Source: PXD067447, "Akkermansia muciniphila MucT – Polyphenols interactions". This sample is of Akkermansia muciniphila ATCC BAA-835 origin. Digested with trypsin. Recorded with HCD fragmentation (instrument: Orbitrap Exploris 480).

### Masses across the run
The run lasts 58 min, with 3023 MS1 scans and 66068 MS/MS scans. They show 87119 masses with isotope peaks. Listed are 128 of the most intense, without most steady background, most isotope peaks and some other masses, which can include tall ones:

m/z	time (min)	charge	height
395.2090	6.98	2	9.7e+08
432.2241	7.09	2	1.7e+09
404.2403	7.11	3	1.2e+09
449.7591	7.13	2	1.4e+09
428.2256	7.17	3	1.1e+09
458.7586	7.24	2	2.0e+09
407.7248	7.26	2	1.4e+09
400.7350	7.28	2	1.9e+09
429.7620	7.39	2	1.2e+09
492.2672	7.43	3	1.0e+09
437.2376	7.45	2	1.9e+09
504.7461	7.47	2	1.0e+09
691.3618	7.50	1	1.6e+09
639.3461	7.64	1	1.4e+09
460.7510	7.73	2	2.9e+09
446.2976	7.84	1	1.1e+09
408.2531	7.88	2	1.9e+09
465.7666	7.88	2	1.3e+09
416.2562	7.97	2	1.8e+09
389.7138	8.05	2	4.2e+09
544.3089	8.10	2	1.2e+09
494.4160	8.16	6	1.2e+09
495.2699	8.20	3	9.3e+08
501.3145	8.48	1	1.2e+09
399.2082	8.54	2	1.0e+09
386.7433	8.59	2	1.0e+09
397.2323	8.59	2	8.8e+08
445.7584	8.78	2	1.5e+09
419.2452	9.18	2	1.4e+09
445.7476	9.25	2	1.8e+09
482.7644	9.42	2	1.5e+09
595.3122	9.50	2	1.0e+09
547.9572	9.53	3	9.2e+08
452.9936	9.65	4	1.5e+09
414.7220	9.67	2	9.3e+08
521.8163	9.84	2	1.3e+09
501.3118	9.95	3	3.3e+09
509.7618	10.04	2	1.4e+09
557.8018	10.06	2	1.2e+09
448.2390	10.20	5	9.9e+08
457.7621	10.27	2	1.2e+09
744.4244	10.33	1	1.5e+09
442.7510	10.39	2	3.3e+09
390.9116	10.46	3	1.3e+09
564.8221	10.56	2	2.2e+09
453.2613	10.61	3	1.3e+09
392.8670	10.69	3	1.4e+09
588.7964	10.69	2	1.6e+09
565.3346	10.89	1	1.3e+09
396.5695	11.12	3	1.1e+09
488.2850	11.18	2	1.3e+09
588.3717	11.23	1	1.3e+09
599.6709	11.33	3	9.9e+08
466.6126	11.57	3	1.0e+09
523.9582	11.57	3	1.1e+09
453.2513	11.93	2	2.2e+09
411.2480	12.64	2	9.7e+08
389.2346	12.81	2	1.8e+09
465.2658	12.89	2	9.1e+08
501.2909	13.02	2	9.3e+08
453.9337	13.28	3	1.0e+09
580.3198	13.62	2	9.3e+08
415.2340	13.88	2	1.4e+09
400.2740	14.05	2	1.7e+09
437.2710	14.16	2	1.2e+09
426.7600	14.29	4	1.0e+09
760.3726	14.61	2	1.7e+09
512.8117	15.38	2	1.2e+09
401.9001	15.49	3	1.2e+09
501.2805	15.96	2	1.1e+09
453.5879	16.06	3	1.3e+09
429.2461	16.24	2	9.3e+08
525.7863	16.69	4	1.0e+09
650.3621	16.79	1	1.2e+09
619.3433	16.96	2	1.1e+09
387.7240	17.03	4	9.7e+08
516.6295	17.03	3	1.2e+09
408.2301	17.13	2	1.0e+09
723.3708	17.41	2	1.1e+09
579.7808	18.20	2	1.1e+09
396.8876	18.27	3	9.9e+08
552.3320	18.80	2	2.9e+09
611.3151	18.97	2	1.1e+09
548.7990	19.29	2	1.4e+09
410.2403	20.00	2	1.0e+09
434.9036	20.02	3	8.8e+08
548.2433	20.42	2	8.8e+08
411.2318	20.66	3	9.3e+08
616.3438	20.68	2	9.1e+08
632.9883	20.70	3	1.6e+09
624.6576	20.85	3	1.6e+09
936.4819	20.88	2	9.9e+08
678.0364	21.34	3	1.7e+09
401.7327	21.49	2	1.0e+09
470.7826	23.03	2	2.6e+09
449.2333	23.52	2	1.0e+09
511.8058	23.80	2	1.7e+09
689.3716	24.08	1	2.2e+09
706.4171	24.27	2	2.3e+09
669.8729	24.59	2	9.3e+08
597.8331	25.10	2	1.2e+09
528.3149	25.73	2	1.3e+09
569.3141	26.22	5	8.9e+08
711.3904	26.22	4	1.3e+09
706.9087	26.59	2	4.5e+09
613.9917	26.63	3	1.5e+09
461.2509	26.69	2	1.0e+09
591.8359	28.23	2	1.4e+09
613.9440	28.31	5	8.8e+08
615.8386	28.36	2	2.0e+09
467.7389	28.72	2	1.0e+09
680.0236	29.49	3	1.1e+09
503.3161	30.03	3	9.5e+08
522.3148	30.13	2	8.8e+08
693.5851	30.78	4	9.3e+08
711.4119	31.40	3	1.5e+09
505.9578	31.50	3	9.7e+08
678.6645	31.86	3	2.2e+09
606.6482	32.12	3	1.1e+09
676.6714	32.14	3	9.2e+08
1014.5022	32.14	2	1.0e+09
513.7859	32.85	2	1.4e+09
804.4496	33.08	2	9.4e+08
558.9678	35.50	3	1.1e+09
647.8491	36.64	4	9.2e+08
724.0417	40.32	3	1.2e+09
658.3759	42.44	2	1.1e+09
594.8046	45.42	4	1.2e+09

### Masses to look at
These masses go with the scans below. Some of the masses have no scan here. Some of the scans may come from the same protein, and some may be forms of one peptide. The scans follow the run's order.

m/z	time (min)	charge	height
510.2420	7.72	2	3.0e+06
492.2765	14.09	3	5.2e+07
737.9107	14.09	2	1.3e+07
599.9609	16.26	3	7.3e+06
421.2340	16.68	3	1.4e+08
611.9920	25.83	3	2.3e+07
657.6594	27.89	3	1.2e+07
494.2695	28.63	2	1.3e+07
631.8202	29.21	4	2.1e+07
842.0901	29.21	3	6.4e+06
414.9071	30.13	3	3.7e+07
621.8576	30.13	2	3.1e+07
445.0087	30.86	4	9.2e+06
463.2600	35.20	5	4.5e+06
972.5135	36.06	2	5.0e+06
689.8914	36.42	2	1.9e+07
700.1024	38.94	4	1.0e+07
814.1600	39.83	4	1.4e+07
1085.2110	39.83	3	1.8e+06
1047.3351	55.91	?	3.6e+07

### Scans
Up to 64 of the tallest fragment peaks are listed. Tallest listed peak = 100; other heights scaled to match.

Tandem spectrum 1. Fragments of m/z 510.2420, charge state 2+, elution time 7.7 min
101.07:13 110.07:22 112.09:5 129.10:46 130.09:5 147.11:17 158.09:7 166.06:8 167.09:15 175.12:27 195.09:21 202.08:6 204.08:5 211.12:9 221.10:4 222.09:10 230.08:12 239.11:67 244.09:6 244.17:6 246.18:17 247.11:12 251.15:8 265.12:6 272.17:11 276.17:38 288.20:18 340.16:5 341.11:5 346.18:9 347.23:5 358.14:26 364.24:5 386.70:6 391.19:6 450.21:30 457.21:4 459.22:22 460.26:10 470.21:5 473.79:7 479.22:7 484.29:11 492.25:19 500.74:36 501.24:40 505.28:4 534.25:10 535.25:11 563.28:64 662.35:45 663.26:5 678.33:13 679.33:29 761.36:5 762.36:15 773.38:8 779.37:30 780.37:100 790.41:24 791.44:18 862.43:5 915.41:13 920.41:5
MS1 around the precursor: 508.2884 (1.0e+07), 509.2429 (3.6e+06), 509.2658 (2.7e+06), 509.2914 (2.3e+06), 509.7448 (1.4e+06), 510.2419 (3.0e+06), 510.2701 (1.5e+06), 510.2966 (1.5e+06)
Peak labels:
* 175.12 = y1
* 276.17 = y2
* 391.19 = y3
* 492.25 = y4
* 563.28 = y5
* 662.35 = y6
* 790.41 = y7
* 230.08 = b2
* 358.14 = b3
* 457.21 = b4
* 158.09 = y1-17
* 773.38 = y7-17
* 386.70 = y7-18^2+
* 341.11 = b3-17
* 202.08 = a2
* 101.07 = immonium Q
* 112.09 = immonium R-17
Call: NDQVATDTR - 0.99

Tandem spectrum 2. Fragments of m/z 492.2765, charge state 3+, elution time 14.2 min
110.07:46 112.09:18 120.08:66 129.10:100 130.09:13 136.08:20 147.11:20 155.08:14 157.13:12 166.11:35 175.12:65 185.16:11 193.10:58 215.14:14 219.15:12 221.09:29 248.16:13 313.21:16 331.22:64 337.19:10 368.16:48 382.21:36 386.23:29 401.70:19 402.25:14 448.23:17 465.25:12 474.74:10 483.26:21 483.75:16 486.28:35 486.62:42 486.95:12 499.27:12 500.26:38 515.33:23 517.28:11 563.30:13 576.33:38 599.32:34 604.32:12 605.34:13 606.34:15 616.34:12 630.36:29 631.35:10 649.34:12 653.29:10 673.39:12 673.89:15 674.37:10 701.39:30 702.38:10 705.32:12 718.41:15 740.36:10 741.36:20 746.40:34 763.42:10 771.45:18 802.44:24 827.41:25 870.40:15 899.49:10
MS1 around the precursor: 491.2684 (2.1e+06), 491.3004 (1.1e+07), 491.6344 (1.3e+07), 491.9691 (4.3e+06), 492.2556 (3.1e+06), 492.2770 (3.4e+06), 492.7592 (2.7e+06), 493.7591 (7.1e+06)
Peak labels:
* 175.12 = y1
* 402.25 = y3
* 515.33 = y4
* 630.36 = y5
* 701.39 = y6
* 802.44 = y7
* 899.49 = y8
* 631.35 = y11^2+
* 448.23 = b4
* 576.33 = b5
* 673.39 = b6
* 337.19 = b6^2+
* 486.28 = parent-18^3+
* 112.09 = immonium R-17
* 120.08 = immonium F
Call: GRFSKPTADLVQR - 0.99

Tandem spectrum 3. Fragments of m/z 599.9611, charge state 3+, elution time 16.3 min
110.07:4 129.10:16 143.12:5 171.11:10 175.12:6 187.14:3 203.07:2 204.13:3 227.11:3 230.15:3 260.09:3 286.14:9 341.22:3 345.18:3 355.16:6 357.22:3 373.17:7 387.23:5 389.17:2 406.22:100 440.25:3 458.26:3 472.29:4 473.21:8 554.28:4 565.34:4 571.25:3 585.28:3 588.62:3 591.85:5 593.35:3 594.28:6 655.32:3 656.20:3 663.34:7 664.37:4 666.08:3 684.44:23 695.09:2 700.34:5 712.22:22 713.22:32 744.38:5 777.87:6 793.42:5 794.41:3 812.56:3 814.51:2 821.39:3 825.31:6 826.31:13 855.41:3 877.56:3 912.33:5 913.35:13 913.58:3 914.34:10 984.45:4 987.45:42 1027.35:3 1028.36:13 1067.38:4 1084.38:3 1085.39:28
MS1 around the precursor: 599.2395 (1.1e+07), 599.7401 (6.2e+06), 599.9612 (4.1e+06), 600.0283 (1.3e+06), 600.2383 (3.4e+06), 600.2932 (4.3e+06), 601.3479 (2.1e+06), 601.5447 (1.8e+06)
Peak labels:
* 175.12 = y1
* 554.28 = y4
* 406.22 = y6^2+
* 663.34 = y11^2+
* 777.87 = y13^2+
* 473.21 = b4
* 700.34 = b6
* 987.45 = b9
* 227.11 = b2-17
* 594.28 = parent-17^3+
* 389.17 = int(ATDT)
Call: SRNDQVATDTRLYCR - 0.90

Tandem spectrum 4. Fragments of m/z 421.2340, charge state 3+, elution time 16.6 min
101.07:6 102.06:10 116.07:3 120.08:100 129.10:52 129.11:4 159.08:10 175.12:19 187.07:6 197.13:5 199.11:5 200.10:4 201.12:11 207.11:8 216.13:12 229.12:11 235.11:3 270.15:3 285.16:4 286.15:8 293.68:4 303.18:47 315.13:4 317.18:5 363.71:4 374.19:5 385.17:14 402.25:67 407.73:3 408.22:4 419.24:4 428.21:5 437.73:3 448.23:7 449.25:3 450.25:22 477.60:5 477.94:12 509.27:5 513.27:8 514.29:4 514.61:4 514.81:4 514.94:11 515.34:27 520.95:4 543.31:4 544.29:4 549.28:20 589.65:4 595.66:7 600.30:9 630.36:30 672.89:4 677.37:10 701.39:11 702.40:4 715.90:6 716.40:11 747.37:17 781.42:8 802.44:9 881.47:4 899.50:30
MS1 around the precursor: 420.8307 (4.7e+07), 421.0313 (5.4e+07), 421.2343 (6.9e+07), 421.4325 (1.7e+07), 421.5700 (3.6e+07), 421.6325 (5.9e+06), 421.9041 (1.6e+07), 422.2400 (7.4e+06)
Relative to scan 2, the neutral mass is about 213.13 Da lighter. Recurring here: scan 2's y1, y3, y4, y5, y6, y7 and y8. Moved by the same mass: that scan's b4 to 235.11 (b2 here).
Peak labels:
* 175.12 = y1
* 303.18 = y2
* 402.25 = y3
* 515.34 = y4
* 630.36 = y5
* 701.39 = y6
* 802.44 = y7
* 899.50 = y8
* 450.25 = y8^2+
* 514.29 = y9^2+
* 235.11 = b2
* 747.37 = b7
* 374.19 = b7^2+
* 544.29 = b10^2+
* 285.16 = y2-18
* 286.15 = y2-17
* 881.47 = y8-18
* 207.11 = a2
* 159.08 = int(AD-28)
* 187.07 = int(AD)
* 199.11 = int(PT)
* 216.13 = int(SK)
* 270.15 = int(PTA)
* 385.17 = int(PTAD)
* 101.07 = immonium Q
* 120.08 = immonium F
* 129.11 = immonium R
Call: FSKPTADLVQR - 0.99
Another precursor seems to contribute: IDAQLESGDRKPIKTWSR (5+), giving b2 229.12, b4 428.21, y3 448.23, y4 549.28, y5 677.37

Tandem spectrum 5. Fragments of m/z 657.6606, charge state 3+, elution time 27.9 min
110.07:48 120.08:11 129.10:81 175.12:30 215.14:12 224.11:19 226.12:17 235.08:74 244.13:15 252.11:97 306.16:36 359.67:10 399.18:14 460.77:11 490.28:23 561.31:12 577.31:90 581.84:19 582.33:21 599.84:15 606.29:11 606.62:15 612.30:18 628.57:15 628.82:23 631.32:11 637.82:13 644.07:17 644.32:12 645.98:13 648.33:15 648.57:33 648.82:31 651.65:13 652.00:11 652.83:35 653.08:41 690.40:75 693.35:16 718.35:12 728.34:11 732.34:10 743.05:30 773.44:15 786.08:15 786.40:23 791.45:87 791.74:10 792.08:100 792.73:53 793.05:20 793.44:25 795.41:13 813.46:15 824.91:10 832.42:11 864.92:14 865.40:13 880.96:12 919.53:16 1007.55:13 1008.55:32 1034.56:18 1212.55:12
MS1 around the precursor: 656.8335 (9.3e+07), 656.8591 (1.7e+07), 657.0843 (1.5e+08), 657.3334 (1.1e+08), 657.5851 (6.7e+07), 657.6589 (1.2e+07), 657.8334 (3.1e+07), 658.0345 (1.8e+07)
Peak labels:
* 175.12 = y1
* 693.35 = y11^2+
* 864.92 = y14^2+
* 215.14 = a2
* 651.65 = parent-18^3+
* 110.07 = immonium H
Call: ELEDVHMNIESELTRR - 0.60; else other - 0.40
Another precursor seems to contribute: NHFYRFPGVDNDKDKTLSAMLR (4+), giving b2 252.11, b3 399.18, y4 490.28, y5 577.31, y6 690.40, b5 718.35, y7 791.45, b6 865.40, y8 919.53, y9 1034.56

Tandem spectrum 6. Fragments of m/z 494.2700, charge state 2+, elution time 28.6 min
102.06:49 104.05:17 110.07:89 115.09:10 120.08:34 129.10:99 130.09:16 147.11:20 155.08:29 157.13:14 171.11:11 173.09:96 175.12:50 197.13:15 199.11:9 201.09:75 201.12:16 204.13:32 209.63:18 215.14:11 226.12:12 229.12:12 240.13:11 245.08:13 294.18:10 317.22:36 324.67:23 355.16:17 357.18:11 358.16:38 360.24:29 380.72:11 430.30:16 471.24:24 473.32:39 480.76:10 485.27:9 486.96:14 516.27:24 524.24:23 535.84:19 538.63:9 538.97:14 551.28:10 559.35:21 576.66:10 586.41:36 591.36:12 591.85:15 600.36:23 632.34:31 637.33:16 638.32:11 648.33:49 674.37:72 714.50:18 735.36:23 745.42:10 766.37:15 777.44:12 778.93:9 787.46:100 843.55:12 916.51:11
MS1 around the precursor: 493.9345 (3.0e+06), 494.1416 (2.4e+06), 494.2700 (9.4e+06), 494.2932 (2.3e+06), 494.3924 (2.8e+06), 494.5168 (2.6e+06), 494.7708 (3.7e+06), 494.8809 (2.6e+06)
Peak labels:
* 147.11 = y1
* 204.13 = y2
* 317.22 = y3
* 430.30 = y4
* 559.35 = y5
* 674.37 = y6
* 787.46 = y7
* 916.51 = y8
* 201.09 = b2
* 129.10 = y1-18
* 130.09 = y1-17
* 173.09 = a2
* 485.27 = parent-18^2+
* 358.16 = int(EID)
* 471.24 = int(IDEI)
* 102.06 = immonium E
Call: AEIDEILGK - 0.99

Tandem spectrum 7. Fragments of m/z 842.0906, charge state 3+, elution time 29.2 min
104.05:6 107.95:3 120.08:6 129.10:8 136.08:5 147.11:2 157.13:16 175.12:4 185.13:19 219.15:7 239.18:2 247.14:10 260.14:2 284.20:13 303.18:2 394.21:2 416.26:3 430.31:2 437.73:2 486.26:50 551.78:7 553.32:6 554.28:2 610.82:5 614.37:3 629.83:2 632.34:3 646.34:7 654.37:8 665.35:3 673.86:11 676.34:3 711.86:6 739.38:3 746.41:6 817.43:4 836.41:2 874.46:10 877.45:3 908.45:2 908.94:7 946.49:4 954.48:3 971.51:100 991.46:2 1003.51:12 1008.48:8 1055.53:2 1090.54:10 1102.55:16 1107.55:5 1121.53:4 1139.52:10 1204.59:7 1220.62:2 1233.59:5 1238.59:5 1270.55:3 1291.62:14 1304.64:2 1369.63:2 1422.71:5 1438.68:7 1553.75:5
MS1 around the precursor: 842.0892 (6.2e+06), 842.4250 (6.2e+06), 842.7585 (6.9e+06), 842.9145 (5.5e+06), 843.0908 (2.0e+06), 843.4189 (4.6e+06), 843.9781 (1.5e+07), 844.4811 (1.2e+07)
Peak labels:
* 175.12 = y1
* 303.18 = y2
* 416.26 = y3
* 553.32 = y4
* 654.37 = y5
* 817.43 = y6
* 874.46 = y7
* 437.73 = y7^2+
* 971.51 = y8
* 486.26 = y8^2+
* 1102.55 = y9
* 551.78 = y9^2+
* 1233.59 = y10
* 991.46 = y17^2+
* 185.13 = b2
* 284.20 = b3
* 614.37 = b6
* 610.82 = b11^2+
* 646.34 = b12^2+
* 1422.71 = b13
* 711.86 = b13^2+
* 1553.75 = b14
* 954.48 = y8-17
* 157.13 = a2
* 836.41 = parent-17^3+
* 260.14 = int(MK)
* 104.05 = immonium M
* 136.08 = immonium Y
Call: ALVMKAKEYADAMMPGYTHLQR - 0.99

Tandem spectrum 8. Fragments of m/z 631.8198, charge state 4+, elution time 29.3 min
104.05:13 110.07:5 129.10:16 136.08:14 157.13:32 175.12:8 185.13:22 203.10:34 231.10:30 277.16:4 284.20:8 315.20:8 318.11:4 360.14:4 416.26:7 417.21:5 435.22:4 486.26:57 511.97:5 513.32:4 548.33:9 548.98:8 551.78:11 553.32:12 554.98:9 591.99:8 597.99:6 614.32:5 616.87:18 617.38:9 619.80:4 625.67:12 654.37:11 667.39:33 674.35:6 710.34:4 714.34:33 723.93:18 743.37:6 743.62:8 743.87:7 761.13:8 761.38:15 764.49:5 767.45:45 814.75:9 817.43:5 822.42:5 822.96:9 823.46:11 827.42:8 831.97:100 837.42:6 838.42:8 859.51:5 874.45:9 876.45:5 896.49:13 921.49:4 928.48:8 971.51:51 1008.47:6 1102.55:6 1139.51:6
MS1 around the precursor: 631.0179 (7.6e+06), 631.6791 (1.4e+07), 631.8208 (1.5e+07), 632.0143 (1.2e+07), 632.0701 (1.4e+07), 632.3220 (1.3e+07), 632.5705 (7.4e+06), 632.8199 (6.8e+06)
Same neutral mass as scan 7, in a different charge state and at about the same time. Shared peaks include that scan's y4, y5, y6, y7, y8, y8^2+, y9 and y9^2+.
Peak labels:
* 175.12 = y1
* 416.26 = y3
* 553.32 = y4
* 277.16 = y4^2+
* 654.37 = y5
* 817.43 = y6
* 874.45 = y7
* 971.51 = y8
* 486.26 = y8^2+
* 1102.55 = y9
* 551.78 = y9^2+
* 185.13 = b2
* 284.20 = b3
* 157.13 = a2
* 360.14 = int(MMP)
* 104.05 = immonium M
* 110.07 = immonium H
* 136.08 = immonium Y
Call: ALVMKAKEYADAMMPGYTHLQR - 0.99

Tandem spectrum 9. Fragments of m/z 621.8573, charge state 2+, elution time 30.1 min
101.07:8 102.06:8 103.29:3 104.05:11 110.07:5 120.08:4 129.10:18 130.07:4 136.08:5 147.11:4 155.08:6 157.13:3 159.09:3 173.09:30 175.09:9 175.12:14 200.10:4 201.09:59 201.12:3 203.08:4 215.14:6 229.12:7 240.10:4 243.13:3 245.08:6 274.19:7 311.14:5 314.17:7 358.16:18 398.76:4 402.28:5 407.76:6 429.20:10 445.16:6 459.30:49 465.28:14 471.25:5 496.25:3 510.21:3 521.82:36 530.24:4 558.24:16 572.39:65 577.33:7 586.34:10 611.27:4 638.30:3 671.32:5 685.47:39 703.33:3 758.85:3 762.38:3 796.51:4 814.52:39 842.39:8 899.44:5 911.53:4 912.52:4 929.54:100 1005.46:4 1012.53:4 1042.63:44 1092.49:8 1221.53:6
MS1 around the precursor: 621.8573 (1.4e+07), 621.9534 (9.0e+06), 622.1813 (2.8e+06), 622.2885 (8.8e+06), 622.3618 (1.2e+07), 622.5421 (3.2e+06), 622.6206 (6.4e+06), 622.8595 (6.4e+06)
Relative to scan 6, the neutral mass is about 255.17 Da heavier. Recurring here: that scan's b2. Moved by the same mass: that scan's y1 to 402.28 (y3 here), y2 to 459.30 (y4 here), y3 to 572.39 (y5 here), y4 to 685.47 (y6 here), y5 to 814.52 (y7 here).
Peak labels:
* 175.12 = y1
* 274.19 = y2
* 402.28 = y3
* 459.30 = y4
* 572.39 = y5
* 685.47 = y6
* 814.52 = y7
* 407.76 = y7^2+
* 929.54 = y8
* 465.28 = y8^2+
* 1042.63 = y9
* 521.82 = y9^2+
* 586.34 = y10^2+
* 201.09 = b2
* 314.17 = b3
* 429.20 = b4
* 558.24 = b5
* 671.32 = b6
* 398.76 = y7-18^2+
* 911.53 = y8-18
* 912.52 = y8-17
* 577.33 = y10-18^2+
* 173.09 = a2
* 215.14 = int(EI-28)
* 229.12 = int(ID)
* 243.13 = int(EI)
* 245.08 = int(DE)
* 358.16 = int(EID)
* 471.25 = int(IDEI)
* 102.06 = immonium E
Call: AEIDEILGKVR - 0.99
Another precursor seems to contribute: MAQQALESYGFKMCEK (3+), giving y1 147.11, b2 203.08, y4 510.21, b5 530.24, y5 638.30, y7 842.39, y8 1005.46, y9 1092.49, y10 1221.53

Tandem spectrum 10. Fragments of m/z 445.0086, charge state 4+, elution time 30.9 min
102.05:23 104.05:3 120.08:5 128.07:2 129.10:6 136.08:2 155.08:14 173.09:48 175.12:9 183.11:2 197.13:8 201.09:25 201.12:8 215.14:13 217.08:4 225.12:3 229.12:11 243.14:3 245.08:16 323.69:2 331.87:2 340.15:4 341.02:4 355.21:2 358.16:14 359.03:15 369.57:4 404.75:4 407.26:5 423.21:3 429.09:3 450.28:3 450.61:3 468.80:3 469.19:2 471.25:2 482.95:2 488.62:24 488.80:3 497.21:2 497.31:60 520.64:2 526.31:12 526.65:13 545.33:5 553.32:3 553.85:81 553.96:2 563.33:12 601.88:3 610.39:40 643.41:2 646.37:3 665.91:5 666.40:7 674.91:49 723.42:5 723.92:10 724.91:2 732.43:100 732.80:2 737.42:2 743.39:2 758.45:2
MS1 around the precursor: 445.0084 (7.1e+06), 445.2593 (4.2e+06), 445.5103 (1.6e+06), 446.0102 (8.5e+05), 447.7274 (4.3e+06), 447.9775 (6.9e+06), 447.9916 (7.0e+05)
Compared with scan 9, the neutral mass is about 534.31 Da heavier. Shared peaks include that scan's b2 and y1. Moved by the same mass, divided by the ion's charge: scan 9's y7^2+ to 674.91 (y11^2+ here), y8^2+ to 732.43 (y12^2+ here).
Peak labels:
* 175.12 = y1
* 553.32 = y4
* 355.21 = y5^2+
* 404.75 = y6^2+
* 468.80 = y7^2+
* 497.31 = y8^2+
* 331.87 = y8^3+
* 553.85 = y9^2+
* 369.57 = y9^3+
* 610.39 = y10^2+
* 407.26 = y10^3+
* 674.91 = y11^2+
* 450.28 = y11^3+
* 732.43 = y12^2+
* 488.62 = y12^3+
* 526.31 = y13^3+
* 201.09 = b2
* 488.80 = y8-17^2+
* 545.33 = y9-17^2+
* 601.88 = y10-17^2+
* 665.91 = y11-18^2+
* 666.40 = y11-17^2+
* 723.42 = y12-18^2+
* 723.92 = y12-17^2+
* 173.09 = a2
* 201.12 = int(ID-28)
* 215.14 = int(EI-28)
* 217.08 = int(DE-28)
* 225.12 = int(EI-18)
* 229.12 = int(ID)
* 243.14 = int(EI)
* 245.08 = int(DE)
* 340.15 = int(EID-18)
* 358.16 = int(EID)
* 102.05 = immonium E
* 450.61 = y11^3+ iso1
* 526.65 = y13^3+ iso1
Call: AEIDEILGKVRHLQR - 0.99

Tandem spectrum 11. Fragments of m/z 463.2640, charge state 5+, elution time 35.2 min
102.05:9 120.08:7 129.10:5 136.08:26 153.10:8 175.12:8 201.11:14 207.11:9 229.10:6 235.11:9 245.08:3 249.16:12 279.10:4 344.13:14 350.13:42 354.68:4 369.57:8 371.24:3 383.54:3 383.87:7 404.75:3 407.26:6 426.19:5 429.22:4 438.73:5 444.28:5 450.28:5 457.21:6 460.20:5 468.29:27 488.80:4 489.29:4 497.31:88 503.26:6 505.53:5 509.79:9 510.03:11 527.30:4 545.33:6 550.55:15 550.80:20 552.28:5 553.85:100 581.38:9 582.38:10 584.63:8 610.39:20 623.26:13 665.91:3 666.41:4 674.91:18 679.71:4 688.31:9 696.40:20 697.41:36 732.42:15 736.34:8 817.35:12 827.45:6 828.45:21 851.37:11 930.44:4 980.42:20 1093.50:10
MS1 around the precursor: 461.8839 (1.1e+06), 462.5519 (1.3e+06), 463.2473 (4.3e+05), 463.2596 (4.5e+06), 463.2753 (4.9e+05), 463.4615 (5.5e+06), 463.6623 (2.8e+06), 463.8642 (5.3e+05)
Compared with scan 10, the neutral mass is about 535.28 Da heavier. The peaks in common include that scan's y8^2+, y9^2+, y9^3+, y10^2+, y10^3+, y11^2+, y11^3+ and y12^2+.
Peak labels:
* 175.12 = y1
* 404.75 = y6^2+
* 497.31 = y8^2+
* 553.85 = y9^2+
* 369.57 = y9^3+
* 610.39 = y10^2+
* 407.26 = y10^3+
* 674.91 = y11^2+
* 450.28 = y11^3+
* 732.42 = y12^2+
* 736.34 = b6
* 1093.50 = b9
* 488.80 = y8-17^2+
* 545.33 = y9-17^2+
* 665.91 = y11-18^2+
* 249.16 = a2
* 245.08 = int(DE)
* 460.20 = int(CRAE)
* 102.05 = immonium E
* 136.08 = immonium Y
* 666.41 = y11-18^2+ iso1
Call: LYCRAEIDEILGKVRHLQR - 0.90

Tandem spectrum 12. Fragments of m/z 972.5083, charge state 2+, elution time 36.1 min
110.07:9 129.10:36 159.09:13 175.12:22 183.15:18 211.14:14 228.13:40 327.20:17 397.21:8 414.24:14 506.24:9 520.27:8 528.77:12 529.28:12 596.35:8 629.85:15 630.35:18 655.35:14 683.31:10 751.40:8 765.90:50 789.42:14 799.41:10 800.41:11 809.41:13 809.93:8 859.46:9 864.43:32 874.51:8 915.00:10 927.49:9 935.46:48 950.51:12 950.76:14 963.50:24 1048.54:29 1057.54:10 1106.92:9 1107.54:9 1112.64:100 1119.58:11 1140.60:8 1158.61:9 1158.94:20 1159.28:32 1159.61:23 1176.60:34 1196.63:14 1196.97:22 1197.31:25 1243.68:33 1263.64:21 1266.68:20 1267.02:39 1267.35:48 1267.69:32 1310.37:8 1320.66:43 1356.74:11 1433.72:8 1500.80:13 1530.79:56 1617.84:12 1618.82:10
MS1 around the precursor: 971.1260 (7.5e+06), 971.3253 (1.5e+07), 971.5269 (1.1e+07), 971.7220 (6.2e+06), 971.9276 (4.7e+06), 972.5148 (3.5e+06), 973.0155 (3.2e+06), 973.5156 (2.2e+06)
Peak labels:
* 175.12 = y1
* 506.24 = y4
* 864.43 = y8
* 935.46 = y9
* 1048.54 = y10
* 1119.58 = y11
* 1176.60 = y12
* 1263.64 = y13
* 1320.66 = y14
* 1530.79 = y16
* 765.90 = y16^2+
* 1617.84 = y17
* 809.41 = y17^2+
* 228.13 = b2
* 327.20 = b3
* 414.24 = b4
* 800.41 = y17-18^2+
* 397.21 = b4-17
* 751.40 = b8-17
* 963.50 = parent-18^2+
* 183.15 = int(PL-28)
* 211.14 = int(PL)
Call: LNVSPLGSGAIAGSTICLDR - 0.90

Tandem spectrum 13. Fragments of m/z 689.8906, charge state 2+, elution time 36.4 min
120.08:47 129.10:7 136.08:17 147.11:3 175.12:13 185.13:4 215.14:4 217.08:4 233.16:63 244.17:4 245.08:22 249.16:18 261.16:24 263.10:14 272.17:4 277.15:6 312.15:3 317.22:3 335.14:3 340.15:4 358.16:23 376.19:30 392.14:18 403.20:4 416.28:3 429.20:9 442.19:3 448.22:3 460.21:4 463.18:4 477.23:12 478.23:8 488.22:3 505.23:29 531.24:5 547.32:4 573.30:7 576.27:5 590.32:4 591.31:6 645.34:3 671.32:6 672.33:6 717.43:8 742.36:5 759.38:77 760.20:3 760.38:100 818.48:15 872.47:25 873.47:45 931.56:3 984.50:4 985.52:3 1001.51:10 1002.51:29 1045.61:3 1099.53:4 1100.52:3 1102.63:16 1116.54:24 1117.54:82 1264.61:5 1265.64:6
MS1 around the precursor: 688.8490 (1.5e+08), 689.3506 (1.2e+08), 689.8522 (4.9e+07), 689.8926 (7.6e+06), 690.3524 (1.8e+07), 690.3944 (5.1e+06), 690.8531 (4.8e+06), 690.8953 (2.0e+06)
Peak labels:
* 147.11 = y1
* 317.22 = y3
* 416.28 = y4
* 547.32 = y5
* 717.43 = y7
* 818.48 = y8
* 931.56 = y9
* 1045.61 = y10
* 1102.63 = y11
* 277.15 = b2
* 448.22 = b4
* 129.10 = y1-18
* 249.16 = a2
* 136.08 = immonium Y
Call: LYGNLTAVMVAVK - 0.90
Another precursor seems to contribute: LFDEIAPLCAER (2+), giving y1 175.12, b2 261.16, b3 376.19, b4 505.23, y7 759.38, y8 872.47, y9 1001.51, y10 1116.54

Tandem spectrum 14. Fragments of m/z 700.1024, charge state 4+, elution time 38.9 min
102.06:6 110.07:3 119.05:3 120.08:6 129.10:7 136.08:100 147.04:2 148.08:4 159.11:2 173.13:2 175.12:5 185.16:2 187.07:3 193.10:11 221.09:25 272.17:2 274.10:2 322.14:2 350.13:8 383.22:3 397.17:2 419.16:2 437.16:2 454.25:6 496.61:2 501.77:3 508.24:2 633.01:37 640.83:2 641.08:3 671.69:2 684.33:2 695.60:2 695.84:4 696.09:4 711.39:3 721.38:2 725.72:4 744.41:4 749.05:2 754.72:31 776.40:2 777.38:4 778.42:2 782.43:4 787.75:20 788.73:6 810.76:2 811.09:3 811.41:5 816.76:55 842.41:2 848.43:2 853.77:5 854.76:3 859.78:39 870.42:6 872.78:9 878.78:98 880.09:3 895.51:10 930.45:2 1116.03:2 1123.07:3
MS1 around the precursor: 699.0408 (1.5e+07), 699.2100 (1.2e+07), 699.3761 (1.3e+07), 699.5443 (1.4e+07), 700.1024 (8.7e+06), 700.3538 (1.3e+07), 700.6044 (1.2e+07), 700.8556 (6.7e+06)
Peak labels:
* 175.12 = y1
* 383.22 = y3
* 454.25 = y4
* 711.39 = y7
* 782.43 = y8
* 895.51 = y9
* 721.38 = y13^2+
* 633.01 = y16^3+
* 725.72 = y18^3+
* 754.72 = y19^3+
* 787.75 = y20^3+
* 816.76 = y21^3+
* 859.78 = y22^3+
* 878.78 = y23^3+
* 221.09 = b2
* 350.13 = b3
* 437.16 = b4
* 1116.03 = b19^2+
* 1123.07 = y19-17^2+
* 419.16 = b4-18
* 193.10 = a2
* 322.14 = a3
* 695.60 = parent-18^4+
* 695.84 = parent-17^4+
* 187.07 = int(GE)
* 274.10 = int(GES)
* 102.06 = immonium E
* 110.07 = immonium H
* 120.08 = immonium F
* 136.08 = immonium Y
* 696.09 = parent-17^4+ iso1
Call: YGESVSYDWRLFRQDIAGSIAHAR - 0.99

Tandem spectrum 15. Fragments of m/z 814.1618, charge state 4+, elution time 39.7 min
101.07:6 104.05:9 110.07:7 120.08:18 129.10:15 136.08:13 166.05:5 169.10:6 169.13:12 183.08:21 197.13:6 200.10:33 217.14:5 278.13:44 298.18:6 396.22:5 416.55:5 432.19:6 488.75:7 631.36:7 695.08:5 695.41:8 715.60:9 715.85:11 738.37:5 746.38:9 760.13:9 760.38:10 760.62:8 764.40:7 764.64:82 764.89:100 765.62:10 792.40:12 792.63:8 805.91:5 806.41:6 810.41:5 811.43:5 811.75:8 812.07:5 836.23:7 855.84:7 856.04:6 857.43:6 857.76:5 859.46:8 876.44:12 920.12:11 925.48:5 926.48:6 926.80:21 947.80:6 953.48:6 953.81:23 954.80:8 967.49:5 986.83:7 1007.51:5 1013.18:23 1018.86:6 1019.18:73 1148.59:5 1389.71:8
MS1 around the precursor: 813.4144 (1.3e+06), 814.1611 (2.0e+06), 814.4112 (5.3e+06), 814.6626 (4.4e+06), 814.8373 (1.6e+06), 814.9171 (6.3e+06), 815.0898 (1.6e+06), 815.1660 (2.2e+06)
Peak labels:
* 278.13 = y2
* 488.75 = y8^2+
* 416.55 = y10^3+
* 738.37 = y12^2+
* 200.10 = b2
* 396.22 = b4
* 183.08 = b2-17
* 101.07 = immonium Q
* 104.05 = immonium M
* 110.07 = immonium H
* 136.08 = immonium Y
Call: AQPVTMGHHLLAYVEMLDRDADRLKDCR - 0.60; else other - 0.40

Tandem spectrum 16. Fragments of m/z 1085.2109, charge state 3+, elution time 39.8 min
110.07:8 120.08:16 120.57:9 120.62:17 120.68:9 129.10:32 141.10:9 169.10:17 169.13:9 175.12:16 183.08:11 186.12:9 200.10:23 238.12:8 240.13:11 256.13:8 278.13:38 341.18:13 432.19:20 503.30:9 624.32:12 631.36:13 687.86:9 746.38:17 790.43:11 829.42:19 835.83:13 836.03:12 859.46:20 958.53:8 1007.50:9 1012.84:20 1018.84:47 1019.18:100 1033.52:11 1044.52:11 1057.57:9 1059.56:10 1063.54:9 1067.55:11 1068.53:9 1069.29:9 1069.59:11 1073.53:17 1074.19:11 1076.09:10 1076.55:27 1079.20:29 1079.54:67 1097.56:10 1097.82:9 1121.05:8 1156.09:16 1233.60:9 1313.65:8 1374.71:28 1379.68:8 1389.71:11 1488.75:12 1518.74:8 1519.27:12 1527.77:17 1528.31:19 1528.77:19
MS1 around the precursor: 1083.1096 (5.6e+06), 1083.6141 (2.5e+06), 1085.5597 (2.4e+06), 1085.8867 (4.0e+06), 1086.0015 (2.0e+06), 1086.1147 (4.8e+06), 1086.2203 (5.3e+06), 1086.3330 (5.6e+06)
Peak labels:
* 175.12 = y1
* 278.13 = y2
* 790.43 = y6
* 624.32 = y10^2+
* 1313.65 = y22^2+
* 1527.77 = y26^2+
* 1018.84 = y26^3+
* 200.10 = b2
* 1488.75 = b26^2+
* 1518.74 = y26-18^2+
* 1519.27 = y26-17^2+
* 183.08 = b2-17
* 1079.20 = parent-18^3+
* 1079.54 = parent-17^3+
* 110.07 = immonium H
* 1019.18 = y26^3+ iso1
Call: AQPVTMGHHLLAYVEMLDRDADRLKDCR - 0.60; else other - 0.40

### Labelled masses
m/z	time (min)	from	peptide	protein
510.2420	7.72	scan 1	NDQVATDTR	argH
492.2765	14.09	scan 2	GRFSKPTADLVQR	argH
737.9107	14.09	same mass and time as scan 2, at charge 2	GRFSKPTADLVQR	argH
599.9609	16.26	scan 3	SRNDQVATDTRLYCR	argH
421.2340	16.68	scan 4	FSKPTADLVQR	argH
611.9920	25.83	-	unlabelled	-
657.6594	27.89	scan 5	ELEDVHMNIESELTRR (uncertain)	argH, if the peptide is right
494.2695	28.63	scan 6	AEIDEILGK	argH
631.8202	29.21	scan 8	ALVMKAKEYADAMMPGYTHLQR	argH
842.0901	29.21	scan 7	ALVMKAKEYADAMMPGYTHLQR	argH
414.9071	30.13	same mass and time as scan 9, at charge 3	AEIDEILGKVR	argH
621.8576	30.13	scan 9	AEIDEILGKVR	argH
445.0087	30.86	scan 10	AEIDEILGKVRHLQR	argH
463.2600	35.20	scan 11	LYCRAEIDEILGKVRHLQR	argH
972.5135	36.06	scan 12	LNVSPLGSGAIAGSTICLDR	argH
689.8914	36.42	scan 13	LYGNLTAVMVAVK	argH
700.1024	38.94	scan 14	YGESVSYDWRLFRQDIAGSIAHAR	argH
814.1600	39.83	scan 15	AQPVTMGHHLLAYVEMLDRDADRLKDCR (uncertain)	argH, if the peptide is right
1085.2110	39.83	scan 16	AQPVTMGHHLLAYVEMLDRDADRLKDCR (uncertain)	argH, if the peptide is right
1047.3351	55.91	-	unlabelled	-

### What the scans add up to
- Scans 1, 2, 3, 4, 6, 7, 8, 9, 10, 11, 12, 13 and 14: 12 peptides of Argininosuccinate lyase (argH, B2UQD9). These scans cover residues 7-43, 108-159, 190-209 and 299-311 of its 458 residues. Scans 5, 15 and 16 may belong here too.